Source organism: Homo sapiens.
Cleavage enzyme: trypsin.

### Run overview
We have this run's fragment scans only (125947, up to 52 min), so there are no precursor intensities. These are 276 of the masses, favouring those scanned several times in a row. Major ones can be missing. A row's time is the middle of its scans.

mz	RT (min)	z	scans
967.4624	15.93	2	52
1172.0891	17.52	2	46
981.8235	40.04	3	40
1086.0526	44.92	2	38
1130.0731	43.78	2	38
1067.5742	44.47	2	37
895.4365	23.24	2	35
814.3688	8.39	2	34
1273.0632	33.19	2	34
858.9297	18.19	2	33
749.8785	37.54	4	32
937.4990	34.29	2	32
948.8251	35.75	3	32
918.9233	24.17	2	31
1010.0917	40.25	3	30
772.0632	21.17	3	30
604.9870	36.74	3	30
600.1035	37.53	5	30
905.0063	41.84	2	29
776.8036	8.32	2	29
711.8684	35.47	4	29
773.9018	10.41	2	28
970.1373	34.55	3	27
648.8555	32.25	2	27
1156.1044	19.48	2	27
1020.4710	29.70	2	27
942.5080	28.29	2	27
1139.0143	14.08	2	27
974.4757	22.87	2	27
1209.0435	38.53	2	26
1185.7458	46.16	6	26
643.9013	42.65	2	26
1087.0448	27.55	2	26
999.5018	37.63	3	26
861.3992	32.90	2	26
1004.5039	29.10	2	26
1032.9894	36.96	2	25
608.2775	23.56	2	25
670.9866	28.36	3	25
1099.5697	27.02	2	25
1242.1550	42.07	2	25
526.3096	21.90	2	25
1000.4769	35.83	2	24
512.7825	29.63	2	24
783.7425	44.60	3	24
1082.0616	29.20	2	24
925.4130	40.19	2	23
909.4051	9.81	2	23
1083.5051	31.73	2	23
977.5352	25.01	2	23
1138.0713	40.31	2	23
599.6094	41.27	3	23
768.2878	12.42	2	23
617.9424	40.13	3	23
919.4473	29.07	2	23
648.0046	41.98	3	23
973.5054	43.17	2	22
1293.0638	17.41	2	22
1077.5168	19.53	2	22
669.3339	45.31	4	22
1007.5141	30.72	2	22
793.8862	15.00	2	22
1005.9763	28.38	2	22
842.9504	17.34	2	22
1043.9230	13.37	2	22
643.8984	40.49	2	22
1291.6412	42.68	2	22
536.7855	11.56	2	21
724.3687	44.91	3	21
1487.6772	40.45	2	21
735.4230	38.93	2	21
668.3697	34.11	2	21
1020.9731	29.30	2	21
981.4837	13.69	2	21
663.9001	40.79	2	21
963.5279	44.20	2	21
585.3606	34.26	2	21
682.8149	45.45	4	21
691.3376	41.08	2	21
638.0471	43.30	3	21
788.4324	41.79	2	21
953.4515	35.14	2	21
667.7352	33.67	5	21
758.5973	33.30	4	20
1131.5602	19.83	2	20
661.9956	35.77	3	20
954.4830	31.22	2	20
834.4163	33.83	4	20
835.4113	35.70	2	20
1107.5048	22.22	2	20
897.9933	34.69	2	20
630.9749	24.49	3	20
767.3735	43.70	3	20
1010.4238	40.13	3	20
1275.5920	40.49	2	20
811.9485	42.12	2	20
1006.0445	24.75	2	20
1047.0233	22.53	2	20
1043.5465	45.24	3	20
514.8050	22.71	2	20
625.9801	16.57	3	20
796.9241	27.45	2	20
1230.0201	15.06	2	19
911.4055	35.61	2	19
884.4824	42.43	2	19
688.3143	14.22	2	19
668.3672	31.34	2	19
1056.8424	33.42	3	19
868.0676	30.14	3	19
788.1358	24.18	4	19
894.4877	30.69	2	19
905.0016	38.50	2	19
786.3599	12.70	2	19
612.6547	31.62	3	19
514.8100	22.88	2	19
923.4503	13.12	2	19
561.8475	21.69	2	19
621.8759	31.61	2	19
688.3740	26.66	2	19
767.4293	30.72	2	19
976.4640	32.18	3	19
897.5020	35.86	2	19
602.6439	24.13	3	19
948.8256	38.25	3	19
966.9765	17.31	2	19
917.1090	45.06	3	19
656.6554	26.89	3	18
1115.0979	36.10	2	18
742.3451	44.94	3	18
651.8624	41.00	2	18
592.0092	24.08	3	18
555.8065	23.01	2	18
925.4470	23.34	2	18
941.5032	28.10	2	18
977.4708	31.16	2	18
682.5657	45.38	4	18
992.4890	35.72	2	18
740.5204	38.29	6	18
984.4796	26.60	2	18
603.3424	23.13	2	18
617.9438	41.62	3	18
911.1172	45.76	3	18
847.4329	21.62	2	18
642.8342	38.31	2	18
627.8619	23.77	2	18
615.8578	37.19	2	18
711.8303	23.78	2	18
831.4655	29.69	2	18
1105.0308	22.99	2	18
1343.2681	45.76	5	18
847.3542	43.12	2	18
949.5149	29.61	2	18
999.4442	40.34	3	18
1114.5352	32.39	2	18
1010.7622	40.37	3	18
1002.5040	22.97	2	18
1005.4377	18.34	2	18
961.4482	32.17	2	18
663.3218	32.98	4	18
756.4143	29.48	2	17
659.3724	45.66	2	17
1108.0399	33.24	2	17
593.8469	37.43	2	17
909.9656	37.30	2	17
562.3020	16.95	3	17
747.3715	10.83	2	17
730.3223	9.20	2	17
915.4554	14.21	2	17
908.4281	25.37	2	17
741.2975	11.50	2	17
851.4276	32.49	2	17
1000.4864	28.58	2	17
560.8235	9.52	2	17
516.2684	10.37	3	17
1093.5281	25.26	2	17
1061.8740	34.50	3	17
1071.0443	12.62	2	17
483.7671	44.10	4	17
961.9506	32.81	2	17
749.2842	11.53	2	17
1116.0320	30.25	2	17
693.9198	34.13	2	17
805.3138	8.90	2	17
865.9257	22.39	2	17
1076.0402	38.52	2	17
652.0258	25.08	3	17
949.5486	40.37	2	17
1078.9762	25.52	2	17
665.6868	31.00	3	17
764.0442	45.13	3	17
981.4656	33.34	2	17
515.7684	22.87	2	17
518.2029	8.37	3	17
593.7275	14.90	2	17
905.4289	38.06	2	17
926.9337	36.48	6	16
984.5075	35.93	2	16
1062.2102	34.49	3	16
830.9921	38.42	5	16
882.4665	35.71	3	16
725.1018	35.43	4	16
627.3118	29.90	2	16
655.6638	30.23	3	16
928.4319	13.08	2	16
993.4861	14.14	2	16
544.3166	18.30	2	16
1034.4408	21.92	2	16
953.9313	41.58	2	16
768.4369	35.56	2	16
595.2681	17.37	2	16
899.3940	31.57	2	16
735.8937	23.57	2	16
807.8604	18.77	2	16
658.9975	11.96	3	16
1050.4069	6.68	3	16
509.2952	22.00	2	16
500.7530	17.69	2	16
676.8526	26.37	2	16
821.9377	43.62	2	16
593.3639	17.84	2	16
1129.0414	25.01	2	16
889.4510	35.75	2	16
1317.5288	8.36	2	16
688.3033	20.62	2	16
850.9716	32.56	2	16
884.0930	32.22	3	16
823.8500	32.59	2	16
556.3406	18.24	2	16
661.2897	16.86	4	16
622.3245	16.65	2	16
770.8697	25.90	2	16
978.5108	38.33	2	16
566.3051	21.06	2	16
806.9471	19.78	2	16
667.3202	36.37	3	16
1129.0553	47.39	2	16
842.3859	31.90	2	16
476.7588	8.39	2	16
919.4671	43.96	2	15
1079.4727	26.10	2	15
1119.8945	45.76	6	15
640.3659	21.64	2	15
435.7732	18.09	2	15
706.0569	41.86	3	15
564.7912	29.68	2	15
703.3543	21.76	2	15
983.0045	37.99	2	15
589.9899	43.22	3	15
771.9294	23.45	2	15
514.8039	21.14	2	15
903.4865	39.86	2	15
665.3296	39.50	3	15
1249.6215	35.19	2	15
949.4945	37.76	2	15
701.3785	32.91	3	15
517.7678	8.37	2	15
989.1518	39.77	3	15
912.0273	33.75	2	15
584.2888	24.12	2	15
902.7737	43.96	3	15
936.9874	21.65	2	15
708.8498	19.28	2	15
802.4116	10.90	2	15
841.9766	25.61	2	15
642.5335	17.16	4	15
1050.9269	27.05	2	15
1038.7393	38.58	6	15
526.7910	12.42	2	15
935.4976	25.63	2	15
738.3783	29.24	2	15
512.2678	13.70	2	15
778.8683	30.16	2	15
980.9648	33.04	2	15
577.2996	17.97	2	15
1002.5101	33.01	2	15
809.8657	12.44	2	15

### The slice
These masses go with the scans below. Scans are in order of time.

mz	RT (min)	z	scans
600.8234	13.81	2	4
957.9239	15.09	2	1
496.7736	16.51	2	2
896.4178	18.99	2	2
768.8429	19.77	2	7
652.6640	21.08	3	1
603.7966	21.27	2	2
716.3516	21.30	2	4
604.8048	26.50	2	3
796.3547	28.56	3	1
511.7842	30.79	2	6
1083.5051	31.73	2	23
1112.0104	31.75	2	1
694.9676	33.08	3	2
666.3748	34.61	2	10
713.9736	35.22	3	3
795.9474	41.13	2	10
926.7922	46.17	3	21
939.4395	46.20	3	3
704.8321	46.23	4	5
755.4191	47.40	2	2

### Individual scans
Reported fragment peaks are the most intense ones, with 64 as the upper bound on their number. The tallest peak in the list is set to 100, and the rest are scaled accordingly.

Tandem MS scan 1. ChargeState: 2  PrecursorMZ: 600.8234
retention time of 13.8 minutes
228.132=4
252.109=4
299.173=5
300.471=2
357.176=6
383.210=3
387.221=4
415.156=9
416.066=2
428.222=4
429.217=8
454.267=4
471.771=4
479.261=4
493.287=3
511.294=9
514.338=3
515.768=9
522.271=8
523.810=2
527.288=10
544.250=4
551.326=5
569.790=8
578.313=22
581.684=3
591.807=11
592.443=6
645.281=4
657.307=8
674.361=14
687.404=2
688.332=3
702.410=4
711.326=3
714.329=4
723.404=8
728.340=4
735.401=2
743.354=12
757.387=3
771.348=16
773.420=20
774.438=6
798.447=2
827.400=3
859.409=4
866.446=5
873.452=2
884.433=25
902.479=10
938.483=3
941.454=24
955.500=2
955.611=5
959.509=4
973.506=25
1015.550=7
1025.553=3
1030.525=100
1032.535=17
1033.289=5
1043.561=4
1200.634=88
Ion assignments:
228.132,b2
252.109,int(HN)
299.173,b3
357.176,int(GAEV)
387.221,y6^2
428.222,b4
493.287,y4-H2O
511.294,y4
515.768,y9^2
527.288,b5
591.807,precursor-H2O^2
674.361,y5
773.420,y6
827.400,b7
902.479,y7
941.454,b8
955.500,y8-H2O
973.506,y8
1030.525,y9
1200.634,precursor
ID: (+57.02)-IGAEVYHNLK - 80%

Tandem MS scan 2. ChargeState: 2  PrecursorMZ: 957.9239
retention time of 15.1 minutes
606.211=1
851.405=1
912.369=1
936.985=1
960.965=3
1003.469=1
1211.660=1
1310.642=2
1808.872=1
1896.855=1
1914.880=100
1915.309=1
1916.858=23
Ion assignments:
606.211,b5
912.369,y7
1003.469,b9
ID: AMC(+57.02)QN(+0.98)GKLVYPSC(+57.02)EEK - 55%

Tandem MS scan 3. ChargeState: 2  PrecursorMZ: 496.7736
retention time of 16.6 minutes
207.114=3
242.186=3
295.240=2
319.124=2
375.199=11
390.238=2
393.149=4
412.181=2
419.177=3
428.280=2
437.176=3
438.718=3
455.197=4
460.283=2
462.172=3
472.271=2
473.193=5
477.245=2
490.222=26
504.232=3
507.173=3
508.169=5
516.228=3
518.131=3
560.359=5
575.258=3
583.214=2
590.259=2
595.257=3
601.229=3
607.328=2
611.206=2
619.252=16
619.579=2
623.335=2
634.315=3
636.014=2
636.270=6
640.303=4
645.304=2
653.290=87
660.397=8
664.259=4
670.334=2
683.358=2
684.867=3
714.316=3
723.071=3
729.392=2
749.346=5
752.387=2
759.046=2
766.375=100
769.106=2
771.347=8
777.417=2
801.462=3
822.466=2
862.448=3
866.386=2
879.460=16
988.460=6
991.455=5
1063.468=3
Ion assignments:
375.199,y3
390.238,int(LIY)
490.222,y4
653.290,y5
749.346,y6-NH3
766.375,y6
879.460,y7
ID: LLIYDNNK - 99%

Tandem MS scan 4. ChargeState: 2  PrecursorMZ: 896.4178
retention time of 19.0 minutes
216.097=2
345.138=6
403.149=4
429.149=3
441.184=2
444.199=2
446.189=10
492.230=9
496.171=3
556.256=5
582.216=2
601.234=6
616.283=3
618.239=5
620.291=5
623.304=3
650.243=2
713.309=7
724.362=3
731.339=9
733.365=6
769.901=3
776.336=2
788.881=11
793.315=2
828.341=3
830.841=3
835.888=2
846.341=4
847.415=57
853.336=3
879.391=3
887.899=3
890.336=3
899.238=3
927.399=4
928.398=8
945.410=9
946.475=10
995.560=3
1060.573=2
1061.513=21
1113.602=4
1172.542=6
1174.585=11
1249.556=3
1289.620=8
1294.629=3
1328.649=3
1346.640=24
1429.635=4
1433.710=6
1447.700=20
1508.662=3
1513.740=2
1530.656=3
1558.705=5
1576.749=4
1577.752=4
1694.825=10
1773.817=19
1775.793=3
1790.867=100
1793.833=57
Ion assignments:
216.097,b2
345.138,b3
403.149,int(ETGD)
446.189,b4
492.230,y4
618.239,b6
620.291,y5
713.309,b7-H2O
724.362,y14^2
733.365,y6
788.881,y15^2
828.341,b8-H2O
846.341,b8
847.415,y8
887.899,precursor-NH3^2
927.399,b9-H2O
928.398,b9-NH3
945.410,b9
946.475,y9
1061.513,y10
1172.542,b12
1174.585,y11
1289.620,y12
1328.649,y13-H2O
1346.640,y13
1429.635,b14
1447.700,y14
1558.705,y15-H2O
1576.749,y15
1577.752,y15 isotope
ID: SQETGDLDVGGLQETDK - 99%

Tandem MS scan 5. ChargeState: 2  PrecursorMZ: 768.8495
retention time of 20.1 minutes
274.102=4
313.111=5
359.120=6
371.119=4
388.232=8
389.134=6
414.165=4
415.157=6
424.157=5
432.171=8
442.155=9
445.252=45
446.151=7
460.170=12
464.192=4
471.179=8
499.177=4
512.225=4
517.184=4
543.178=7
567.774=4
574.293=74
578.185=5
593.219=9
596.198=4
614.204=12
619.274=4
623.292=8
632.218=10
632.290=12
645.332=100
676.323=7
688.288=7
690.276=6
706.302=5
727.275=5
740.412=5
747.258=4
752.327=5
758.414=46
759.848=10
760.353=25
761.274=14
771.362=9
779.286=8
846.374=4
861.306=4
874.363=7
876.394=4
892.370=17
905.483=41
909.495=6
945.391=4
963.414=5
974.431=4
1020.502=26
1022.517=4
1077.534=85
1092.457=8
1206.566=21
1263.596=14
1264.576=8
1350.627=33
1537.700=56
Ion assignments:
274.102,b3
313.111,b4-H2O
359.120,int(GEGD)
388.232,y4
432.171,a5
442.155,b5-H2O
445.252,y5
460.170,b5
499.177,b6-H2O
517.184,b6
574.293,y6
614.204,b7-H2O
623.292,y13-H2O^2
632.218,b7
632.290,y13^2
645.332,y7
740.412,y8-H2O
758.414,y8
759.848,precursor-H2O^2
761.274,b8-H2O
779.286,b8
874.363,b9-H2O
892.370,b9
905.483,y9
945.391,b10-H2O
963.414,b10
1020.502,y10
1077.534,y11
1092.457,b11
1206.566,y12
1263.596,y13
1350.627,y14
ID: ADSGEGDFLAEGGGVR - 99%

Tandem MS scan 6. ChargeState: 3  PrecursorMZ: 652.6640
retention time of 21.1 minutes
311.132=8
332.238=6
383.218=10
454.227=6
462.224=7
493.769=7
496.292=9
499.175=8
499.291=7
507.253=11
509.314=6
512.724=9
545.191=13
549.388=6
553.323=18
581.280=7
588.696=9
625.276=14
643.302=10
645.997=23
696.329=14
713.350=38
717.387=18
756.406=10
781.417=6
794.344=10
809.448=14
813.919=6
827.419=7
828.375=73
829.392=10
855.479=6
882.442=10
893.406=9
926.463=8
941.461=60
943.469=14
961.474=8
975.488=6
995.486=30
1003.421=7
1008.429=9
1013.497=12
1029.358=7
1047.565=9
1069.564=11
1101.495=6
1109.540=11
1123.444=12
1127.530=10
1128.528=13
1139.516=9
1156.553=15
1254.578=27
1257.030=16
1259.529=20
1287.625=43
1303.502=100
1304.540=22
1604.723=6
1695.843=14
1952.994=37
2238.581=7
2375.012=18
Ion assignments:
311.132,b3-H2O
383.218,y3
462.224,y8-H2O^2
496.292,y4
507.253,b9^2
553.323,y5
643.302,b6
645.997,precursor-H2O^3
696.329,b7-H2O
713.350,y6
827.419,b8
828.375,y7
941.461,y8
995.486,b9-H2O
1013.497,b9
1109.540,y9-H2O
1127.530,y9
1128.528,y9 isotope
ID: EQAAKN(+0.98)AIWIDC(+57.02)GIHAR via the M+2 peak - 85%

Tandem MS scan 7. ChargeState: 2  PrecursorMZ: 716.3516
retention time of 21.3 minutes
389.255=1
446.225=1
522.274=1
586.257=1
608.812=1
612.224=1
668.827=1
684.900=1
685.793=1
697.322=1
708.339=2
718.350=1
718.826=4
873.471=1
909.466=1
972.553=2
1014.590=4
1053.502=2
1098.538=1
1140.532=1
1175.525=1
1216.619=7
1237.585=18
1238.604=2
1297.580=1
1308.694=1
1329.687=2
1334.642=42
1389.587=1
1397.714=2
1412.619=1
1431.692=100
Ion assignments:
446.225,y7-H2O^2
1053.502,y9
1140.532,y10
1237.585,y11
1334.642,y12
1431.692,precursor
ID: PPPSSGPTYQC(+57.02)LK - 85%

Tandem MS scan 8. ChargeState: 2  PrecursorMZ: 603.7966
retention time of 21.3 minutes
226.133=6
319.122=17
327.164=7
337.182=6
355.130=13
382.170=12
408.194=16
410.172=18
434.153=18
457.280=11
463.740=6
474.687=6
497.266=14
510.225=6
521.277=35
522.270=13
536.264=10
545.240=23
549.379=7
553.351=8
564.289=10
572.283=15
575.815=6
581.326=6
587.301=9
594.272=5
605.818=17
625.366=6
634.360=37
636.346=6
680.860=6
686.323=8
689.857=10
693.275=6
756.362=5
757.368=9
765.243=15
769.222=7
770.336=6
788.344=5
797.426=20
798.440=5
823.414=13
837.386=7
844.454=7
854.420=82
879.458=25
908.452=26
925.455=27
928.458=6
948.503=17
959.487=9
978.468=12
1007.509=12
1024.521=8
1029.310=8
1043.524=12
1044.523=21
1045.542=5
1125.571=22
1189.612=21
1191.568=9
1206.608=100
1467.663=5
Ion assignments:
382.170,a3
408.194,y3
410.172,b3
457.280,y4-CH4SO
521.277,y4
522.270,y8^2
634.360,y5
686.323,b5
797.426,y6
1043.524,y8
ID: YYT(-18.01)YLIM(+15.99)NK - 85%

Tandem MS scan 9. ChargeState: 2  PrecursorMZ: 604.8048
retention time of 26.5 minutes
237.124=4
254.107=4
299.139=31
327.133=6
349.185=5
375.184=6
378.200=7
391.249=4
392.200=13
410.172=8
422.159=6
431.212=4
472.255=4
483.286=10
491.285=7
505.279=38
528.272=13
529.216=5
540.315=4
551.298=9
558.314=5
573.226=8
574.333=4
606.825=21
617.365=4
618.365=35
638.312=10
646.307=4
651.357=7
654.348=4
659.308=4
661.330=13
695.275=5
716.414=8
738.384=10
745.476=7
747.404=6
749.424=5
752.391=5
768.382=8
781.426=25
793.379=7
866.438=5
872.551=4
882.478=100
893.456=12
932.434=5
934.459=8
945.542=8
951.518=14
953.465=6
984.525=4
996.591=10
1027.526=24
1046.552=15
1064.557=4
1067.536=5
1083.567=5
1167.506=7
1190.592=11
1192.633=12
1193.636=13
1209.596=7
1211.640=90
Ion assignments:
299.139,a2
327.133,b2
378.200,int(TYL)
392.200,y3
410.172,b3-H2O
472.255,int(LIMN)
491.285,int(TYLI)
505.279,y4
573.226,b4-H2O
618.365,y5
781.426,y6
882.478,y7
1027.526,y8-H2O
ID: YYTYLIMNK - 99%

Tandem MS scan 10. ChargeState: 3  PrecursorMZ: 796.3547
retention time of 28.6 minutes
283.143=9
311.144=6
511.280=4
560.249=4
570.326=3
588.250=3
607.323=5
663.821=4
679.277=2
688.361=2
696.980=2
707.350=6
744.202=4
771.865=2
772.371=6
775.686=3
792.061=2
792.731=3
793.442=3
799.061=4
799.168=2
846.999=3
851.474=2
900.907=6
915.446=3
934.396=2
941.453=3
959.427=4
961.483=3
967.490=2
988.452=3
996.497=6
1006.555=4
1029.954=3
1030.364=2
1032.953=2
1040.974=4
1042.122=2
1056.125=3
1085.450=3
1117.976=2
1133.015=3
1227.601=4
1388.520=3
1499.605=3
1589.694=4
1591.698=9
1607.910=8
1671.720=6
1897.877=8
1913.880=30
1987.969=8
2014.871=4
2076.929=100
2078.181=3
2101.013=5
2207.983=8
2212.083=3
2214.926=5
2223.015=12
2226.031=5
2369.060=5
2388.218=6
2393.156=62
Ion assignments:
283.143,a2
311.144,b2
588.250,b4
607.323,y5
663.821,y11^2
707.350,y12^2
771.865,y13^2
1029.954,y17-H2O^2
1227.601,y10
1913.880,y16
2076.929,y17
ID: YFYNQEESVRFDSDVGEFR - 90%

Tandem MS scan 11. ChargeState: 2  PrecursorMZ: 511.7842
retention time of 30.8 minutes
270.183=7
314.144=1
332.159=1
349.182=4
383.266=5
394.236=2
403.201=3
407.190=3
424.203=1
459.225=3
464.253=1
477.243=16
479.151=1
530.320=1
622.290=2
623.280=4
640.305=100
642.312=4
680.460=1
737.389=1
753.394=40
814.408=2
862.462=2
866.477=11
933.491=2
Ion assignments: none
ID: none found

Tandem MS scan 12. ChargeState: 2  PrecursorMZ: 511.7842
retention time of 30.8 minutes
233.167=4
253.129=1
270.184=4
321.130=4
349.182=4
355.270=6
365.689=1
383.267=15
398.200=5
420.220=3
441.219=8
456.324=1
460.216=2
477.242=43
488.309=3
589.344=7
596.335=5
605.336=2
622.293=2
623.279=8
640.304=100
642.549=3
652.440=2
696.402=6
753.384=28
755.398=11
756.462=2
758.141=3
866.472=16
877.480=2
Ion assignments: none
ID: unknown

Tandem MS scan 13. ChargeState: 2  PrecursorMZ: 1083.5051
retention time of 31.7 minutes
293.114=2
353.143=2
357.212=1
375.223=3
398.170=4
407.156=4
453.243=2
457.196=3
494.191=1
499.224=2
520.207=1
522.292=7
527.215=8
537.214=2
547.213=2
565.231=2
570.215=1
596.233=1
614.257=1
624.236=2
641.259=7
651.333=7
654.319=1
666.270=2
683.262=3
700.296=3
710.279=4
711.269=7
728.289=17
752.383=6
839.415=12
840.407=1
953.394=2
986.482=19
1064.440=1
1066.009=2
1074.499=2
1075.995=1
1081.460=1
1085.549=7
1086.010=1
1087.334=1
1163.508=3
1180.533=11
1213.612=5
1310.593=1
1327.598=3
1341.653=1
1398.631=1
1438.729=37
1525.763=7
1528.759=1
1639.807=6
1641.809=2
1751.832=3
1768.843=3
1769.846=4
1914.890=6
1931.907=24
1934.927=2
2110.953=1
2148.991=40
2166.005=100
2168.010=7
Ion assignments:
293.114,int(YE)
357.212,y3-H2O
375.223,y3
398.170,b3
407.156,int(YEN)
453.243,int(PQQV)
494.191,int(YENS)
522.292,y4
527.215,b4
624.236,b5-NH3
641.259,b5
651.333,y5
700.296,a6
710.279,b6-H2O
711.269,b6-NH3
728.289,b6
752.383,y6
839.415,y7
953.394,b8
986.482,y8
1064.440,b9-NH3
1074.499,precursor-H2O^2
1081.460,b9
1085.549,y9
1163.508,b10-NH3
1180.533,b10
1213.612,y10
1327.598,b11
1341.653,y11
1438.729,y12
1525.763,y13
1639.807,y14
1751.832,y15-NH3
1768.843,y15
1769.846,y15 isotope
1914.890,y16-NH3
1931.907,y16
2166.005,precursor
ID: AYYENSPQQVFSTEFEVK - 99%

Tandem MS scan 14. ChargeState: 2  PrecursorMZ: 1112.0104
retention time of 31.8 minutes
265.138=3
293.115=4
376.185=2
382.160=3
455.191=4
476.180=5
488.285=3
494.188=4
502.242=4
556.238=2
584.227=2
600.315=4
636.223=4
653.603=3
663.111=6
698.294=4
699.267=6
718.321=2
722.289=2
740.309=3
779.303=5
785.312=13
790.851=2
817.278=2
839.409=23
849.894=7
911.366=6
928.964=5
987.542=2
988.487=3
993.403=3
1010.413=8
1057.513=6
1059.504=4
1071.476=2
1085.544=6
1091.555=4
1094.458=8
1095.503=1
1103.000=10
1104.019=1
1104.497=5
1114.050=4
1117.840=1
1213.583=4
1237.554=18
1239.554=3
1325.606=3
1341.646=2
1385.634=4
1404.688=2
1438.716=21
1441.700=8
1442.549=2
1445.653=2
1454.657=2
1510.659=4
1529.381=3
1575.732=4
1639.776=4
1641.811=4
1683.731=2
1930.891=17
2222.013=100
Ion assignments:
376.185,int(FEV)
455.191,b3
494.188,int(YENS)
556.238,a4
584.227,b4
785.312,b6
839.409,y7
993.403,b8-NH3
1010.413,b8
1085.544,y9
1103.000,precursor-H2O^2
1213.583,y10
1237.554,b10
1341.646,y11
1438.716,y12
1639.776,y14
1683.731,b14-H2O
ID: (+57.02)-AYYENSPQQVFSTEFEVK - 40%

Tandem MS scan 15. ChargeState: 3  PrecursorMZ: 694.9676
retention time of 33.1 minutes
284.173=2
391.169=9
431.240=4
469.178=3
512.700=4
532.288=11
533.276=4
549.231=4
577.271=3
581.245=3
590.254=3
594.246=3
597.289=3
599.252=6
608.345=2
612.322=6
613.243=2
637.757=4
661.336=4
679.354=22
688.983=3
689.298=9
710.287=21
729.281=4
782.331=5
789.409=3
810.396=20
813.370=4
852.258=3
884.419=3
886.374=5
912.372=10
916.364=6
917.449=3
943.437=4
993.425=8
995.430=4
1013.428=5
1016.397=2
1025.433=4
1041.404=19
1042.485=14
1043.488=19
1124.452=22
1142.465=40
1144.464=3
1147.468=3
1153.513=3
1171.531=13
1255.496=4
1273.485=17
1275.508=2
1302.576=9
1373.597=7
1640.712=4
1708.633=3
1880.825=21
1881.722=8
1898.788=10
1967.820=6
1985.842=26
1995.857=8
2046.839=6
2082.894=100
Ion assignments:
284.173,y2
391.169,b7^2
431.240,y3
512.700,b9-NH3^2
532.288,y4
577.271,y9-H2O^2
661.336,y5-H2O
679.354,y5
689.298,precursor-NH3^3
710.287,b6
810.396,y6
912.372,b8
993.425,y16^2
1041.404,b9
1042.485,y8
1124.452,b10-H2O
1142.465,b10
1153.513,y9-H2O
1171.531,y9
1255.496,b11-H2O
1273.485,b11
1302.576,y10
1373.597,y11
1880.825,y15-H2O
1898.788,y15
1967.820,y16-H2O
1985.842,y16
2082.894,precursor
ID: PSQMEHAMETMMFTFHK - 99%

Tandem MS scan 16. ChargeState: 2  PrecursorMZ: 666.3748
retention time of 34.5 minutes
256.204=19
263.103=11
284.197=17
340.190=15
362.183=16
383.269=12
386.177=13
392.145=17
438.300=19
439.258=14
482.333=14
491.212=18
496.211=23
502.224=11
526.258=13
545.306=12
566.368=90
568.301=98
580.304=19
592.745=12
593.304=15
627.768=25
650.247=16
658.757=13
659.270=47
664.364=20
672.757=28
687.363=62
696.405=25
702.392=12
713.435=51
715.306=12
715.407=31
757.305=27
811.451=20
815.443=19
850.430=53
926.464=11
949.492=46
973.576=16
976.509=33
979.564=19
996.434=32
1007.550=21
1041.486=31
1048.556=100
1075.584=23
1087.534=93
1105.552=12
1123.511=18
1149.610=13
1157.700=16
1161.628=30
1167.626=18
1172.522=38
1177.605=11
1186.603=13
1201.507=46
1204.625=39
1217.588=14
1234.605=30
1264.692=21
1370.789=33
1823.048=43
Ion assignments:
256.204,a2
284.197,b2
383.269,b3
482.333,b4
687.363,y5
850.430,y6
949.492,y7
1048.556,y8
1161.628,y9
ID: (+57.02)-LLVVYPWTQR - 75%

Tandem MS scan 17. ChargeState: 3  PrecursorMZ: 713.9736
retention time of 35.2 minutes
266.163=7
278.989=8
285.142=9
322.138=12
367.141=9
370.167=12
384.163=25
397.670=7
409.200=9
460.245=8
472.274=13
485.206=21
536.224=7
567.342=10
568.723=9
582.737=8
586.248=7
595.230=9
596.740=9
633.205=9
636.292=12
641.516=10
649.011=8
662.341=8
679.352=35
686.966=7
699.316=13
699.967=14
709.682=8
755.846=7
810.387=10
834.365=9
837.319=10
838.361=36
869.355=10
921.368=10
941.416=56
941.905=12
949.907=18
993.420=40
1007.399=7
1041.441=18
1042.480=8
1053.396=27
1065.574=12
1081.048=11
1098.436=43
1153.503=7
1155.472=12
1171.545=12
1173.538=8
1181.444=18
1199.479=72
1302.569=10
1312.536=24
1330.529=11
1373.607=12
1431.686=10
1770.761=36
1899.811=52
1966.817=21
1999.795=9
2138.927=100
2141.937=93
Relative to scan 15, this peptide measures about 57.02 Da heavier. The peaks in common include scan 15's y5, y6, y8, y9, y10, y11 and y16^2. Shifted by that mass: scan 15's b9 to 1098.436, b10 to 1199.479, b11 to 1330.529.
Ion assignments:
266.163,y2-H2O
370.167,b3
384.163,b6^2
485.206,b8^2
662.341,y5-NH3
679.352,y5
755.846,y12^2
810.387,y6
838.361,b7
949.907,y15^2
993.420,y16^2
1042.480,y8
1098.436,b9
1153.503,y9-H2O
1171.545,y9
1199.479,b10
1302.569,y10
1312.536,b11-H2O
1330.529,b11
1373.607,y11
1770.761,y14
ID: (+57.02)-PSQMEHAMETMMFTFHK - 70%

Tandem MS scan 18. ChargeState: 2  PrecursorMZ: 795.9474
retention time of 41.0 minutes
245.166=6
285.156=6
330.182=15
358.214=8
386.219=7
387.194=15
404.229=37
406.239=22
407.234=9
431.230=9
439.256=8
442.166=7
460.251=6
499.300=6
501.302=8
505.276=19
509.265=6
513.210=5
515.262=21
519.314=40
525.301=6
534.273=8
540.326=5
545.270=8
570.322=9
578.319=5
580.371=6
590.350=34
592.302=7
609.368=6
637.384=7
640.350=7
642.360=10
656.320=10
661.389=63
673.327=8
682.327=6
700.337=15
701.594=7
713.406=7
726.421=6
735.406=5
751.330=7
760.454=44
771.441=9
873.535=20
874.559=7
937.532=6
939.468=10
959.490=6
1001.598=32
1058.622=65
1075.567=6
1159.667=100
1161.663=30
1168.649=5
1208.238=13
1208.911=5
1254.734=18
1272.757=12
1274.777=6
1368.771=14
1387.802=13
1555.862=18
Ion assignments:
501.302,y10^2
515.262,b6-H2O
519.314,y5
590.350,y6
661.389,y7
700.337,b8-H2O
760.454,y8
873.535,y9
1001.598,y10
1058.622,y11
1159.667,y12
1168.649,b13-NH3
1254.734,y13-H2O
1272.757,y13
1368.771,y15-H2O
ID: GFGGLTGQIVAALSTAK - 99%

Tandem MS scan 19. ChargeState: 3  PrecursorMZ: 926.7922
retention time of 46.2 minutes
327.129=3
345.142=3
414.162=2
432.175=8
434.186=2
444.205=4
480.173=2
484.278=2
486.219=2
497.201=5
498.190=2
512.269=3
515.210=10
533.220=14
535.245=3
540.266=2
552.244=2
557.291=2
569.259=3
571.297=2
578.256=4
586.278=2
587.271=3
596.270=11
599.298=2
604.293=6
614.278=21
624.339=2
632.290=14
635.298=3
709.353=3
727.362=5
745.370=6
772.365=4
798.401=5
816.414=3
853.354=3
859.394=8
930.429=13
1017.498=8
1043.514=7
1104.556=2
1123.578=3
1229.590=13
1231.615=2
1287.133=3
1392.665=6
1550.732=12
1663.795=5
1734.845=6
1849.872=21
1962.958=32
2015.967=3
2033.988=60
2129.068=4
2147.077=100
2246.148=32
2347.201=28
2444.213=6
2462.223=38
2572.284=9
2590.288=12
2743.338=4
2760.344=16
Ion assignments:
327.129,int(TQD-H2O)
345.142,int(TQD)
414.162,b4-H2O
432.175,b4
515.210,b5-H2O
533.220,b5
604.293,a6
614.278,b6-H2O
632.290,b6
635.298,y5
727.362,b7-H2O
745.370,b7
772.365,y6
798.401,b8-H2O
816.414,b8
859.394,y7
930.429,y8
1017.498,y18^2
1043.514,y9
1123.578,y20^2
1229.590,y10
1231.615,y22^2
1287.133,y23-NH3^2
1392.665,y11
1550.732,y13
1663.795,y14
1734.845,y15
1849.872,y16
1962.958,y17
2015.967,y18-H2O
2033.988,y18
2129.068,y19-H2O
2147.077,y19
2246.148,y20
2347.201,y21
2444.213,y22-H2O
2462.223,y22
2572.284,y23-H2O
2590.288,y23
ID: STQDTVIALDALSAYWIASHTTEER - 99%

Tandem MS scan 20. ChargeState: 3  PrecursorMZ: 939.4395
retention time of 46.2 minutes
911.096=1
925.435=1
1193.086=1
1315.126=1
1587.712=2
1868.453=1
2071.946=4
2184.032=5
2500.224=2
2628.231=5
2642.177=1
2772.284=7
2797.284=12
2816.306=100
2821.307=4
Ion assignments:
1193.086,y21^2
1587.712,b15
2071.946,y18
2500.224,y22
2628.231,y23
2642.177,b24
2816.306,precursor
ID: STQDTVIALDALSAYWIASHTTEER + a potassium ion in place of a proton (+37.956 Da) (site open) - 40%

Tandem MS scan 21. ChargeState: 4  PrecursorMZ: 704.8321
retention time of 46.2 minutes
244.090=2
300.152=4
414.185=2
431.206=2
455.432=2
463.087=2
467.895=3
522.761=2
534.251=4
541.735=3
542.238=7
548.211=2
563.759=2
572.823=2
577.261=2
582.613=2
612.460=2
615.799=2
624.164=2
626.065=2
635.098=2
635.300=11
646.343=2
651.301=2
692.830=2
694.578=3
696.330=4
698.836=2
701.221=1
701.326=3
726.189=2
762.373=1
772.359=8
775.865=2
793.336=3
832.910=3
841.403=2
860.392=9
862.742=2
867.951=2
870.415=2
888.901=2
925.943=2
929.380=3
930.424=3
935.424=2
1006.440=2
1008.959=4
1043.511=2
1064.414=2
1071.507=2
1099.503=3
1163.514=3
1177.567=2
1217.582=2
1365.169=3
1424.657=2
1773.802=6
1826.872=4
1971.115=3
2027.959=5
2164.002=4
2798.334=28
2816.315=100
Ion assignments:
534.251,y4
635.300,y5
772.359,y6
775.865,y13^2
930.424,y8
1043.511,y9
1424.657,b14
1773.802,b16
2164.002,b20-H2O
2816.315,precursor
ID: STQDTVIALDALSAYWIASHTTEER + a potassium ion in place of a proton (+37.956 Da) (site open) - 40%

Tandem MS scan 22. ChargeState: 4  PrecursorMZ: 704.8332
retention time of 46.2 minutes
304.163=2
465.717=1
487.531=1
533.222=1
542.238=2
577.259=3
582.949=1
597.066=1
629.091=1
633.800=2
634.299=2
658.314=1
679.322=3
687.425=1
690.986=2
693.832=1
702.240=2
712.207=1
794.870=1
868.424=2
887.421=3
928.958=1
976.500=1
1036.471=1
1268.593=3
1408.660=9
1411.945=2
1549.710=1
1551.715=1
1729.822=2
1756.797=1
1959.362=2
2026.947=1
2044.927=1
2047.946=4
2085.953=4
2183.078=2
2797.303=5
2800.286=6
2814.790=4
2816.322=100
Ion assignments:
304.163,y2
465.717,y8^2
533.222,b5
1036.471,y18^2
1408.660,precursor^2
1756.797,b16-NH3
2026.947,b19-H2O
2044.927,b19
2816.322,precursor
ID: STQDTVIALDALSAYWIASHTTEER, carrying a potassium ion in place of a proton (+37.956 Da) at an undetermined site - 40%

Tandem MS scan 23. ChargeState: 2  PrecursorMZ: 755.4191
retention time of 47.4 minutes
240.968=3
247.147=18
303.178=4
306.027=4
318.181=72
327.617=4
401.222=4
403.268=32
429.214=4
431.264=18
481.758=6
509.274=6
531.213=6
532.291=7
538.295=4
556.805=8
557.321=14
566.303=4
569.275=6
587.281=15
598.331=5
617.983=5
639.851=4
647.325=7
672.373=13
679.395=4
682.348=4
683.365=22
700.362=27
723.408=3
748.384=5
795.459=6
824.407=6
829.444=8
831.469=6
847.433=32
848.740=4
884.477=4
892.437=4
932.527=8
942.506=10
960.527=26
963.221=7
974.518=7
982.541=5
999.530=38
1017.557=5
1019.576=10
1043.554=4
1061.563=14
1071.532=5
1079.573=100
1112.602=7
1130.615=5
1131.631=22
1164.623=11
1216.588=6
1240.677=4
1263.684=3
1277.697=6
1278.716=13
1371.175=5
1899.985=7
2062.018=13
Ion assignments:
247.147,b2
318.181,b3
403.268,a4
429.214,int(PPSF)
431.264,b4
587.281,int(PPSFAS)
982.541,y9
999.530,b10-H2O
1017.557,b10
1061.563,y10-H2O
1079.573,y10
1112.602,b11-H2O
1130.615,b11
1263.684,y12
1277.697,b12
ID: VFAIPPSFASIFLT - 99%

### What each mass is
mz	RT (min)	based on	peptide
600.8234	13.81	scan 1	(+57.02)-IGAEVYHNLK (uncertain)
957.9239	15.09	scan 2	AMC(+57.02)QN(+0.98)GKLVYPSC(+57.02)EEK (uncertain)
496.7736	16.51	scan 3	LLIYDNNK
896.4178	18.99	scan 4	SQETGDLDVGGLQETDK
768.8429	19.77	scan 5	ADSGEGDFLAEGGGVR
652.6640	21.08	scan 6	EQAAKN(+0.98)AIWIDC(+57.02)GIHAR via the M+2 peak
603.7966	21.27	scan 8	YYT(-18.01)YLIM(+15.99)NK
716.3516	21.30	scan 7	PPPSSGPTYQC(+57.02)LK
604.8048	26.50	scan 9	YYTYLIMNK
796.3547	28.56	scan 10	YFYNQEESVRFDSDVGEFR
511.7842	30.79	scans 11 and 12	not assigned
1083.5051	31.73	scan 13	AYYENSPQQVFSTEFEVK
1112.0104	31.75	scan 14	(+57.02)-AYYENSPQQVFSTEFEVK (only a guess)
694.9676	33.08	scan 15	PSQMEHAMETMMFTFHK
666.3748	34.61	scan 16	(+57.02)-LLVVYPWTQR (uncertain)
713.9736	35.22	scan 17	(+57.02)-PSQMEHAMETMMFTFHK (uncertain)
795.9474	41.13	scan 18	GFGGLTGQIVAALSTAK
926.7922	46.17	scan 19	STQDTVIALDALSAYWIASHTTEER
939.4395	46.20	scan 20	STQDTVIALDALSAYWIASHTTEER plus a potassium ion in place of a proton (+37.956 Da), site not determined (only a guess)
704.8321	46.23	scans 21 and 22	STQDTVIALDALSAYWIASHTTEER plus a potassium ion in place of a proton (+37.956 Da), site not determined (only a guess)
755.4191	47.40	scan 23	VFAIPPSFASIFLT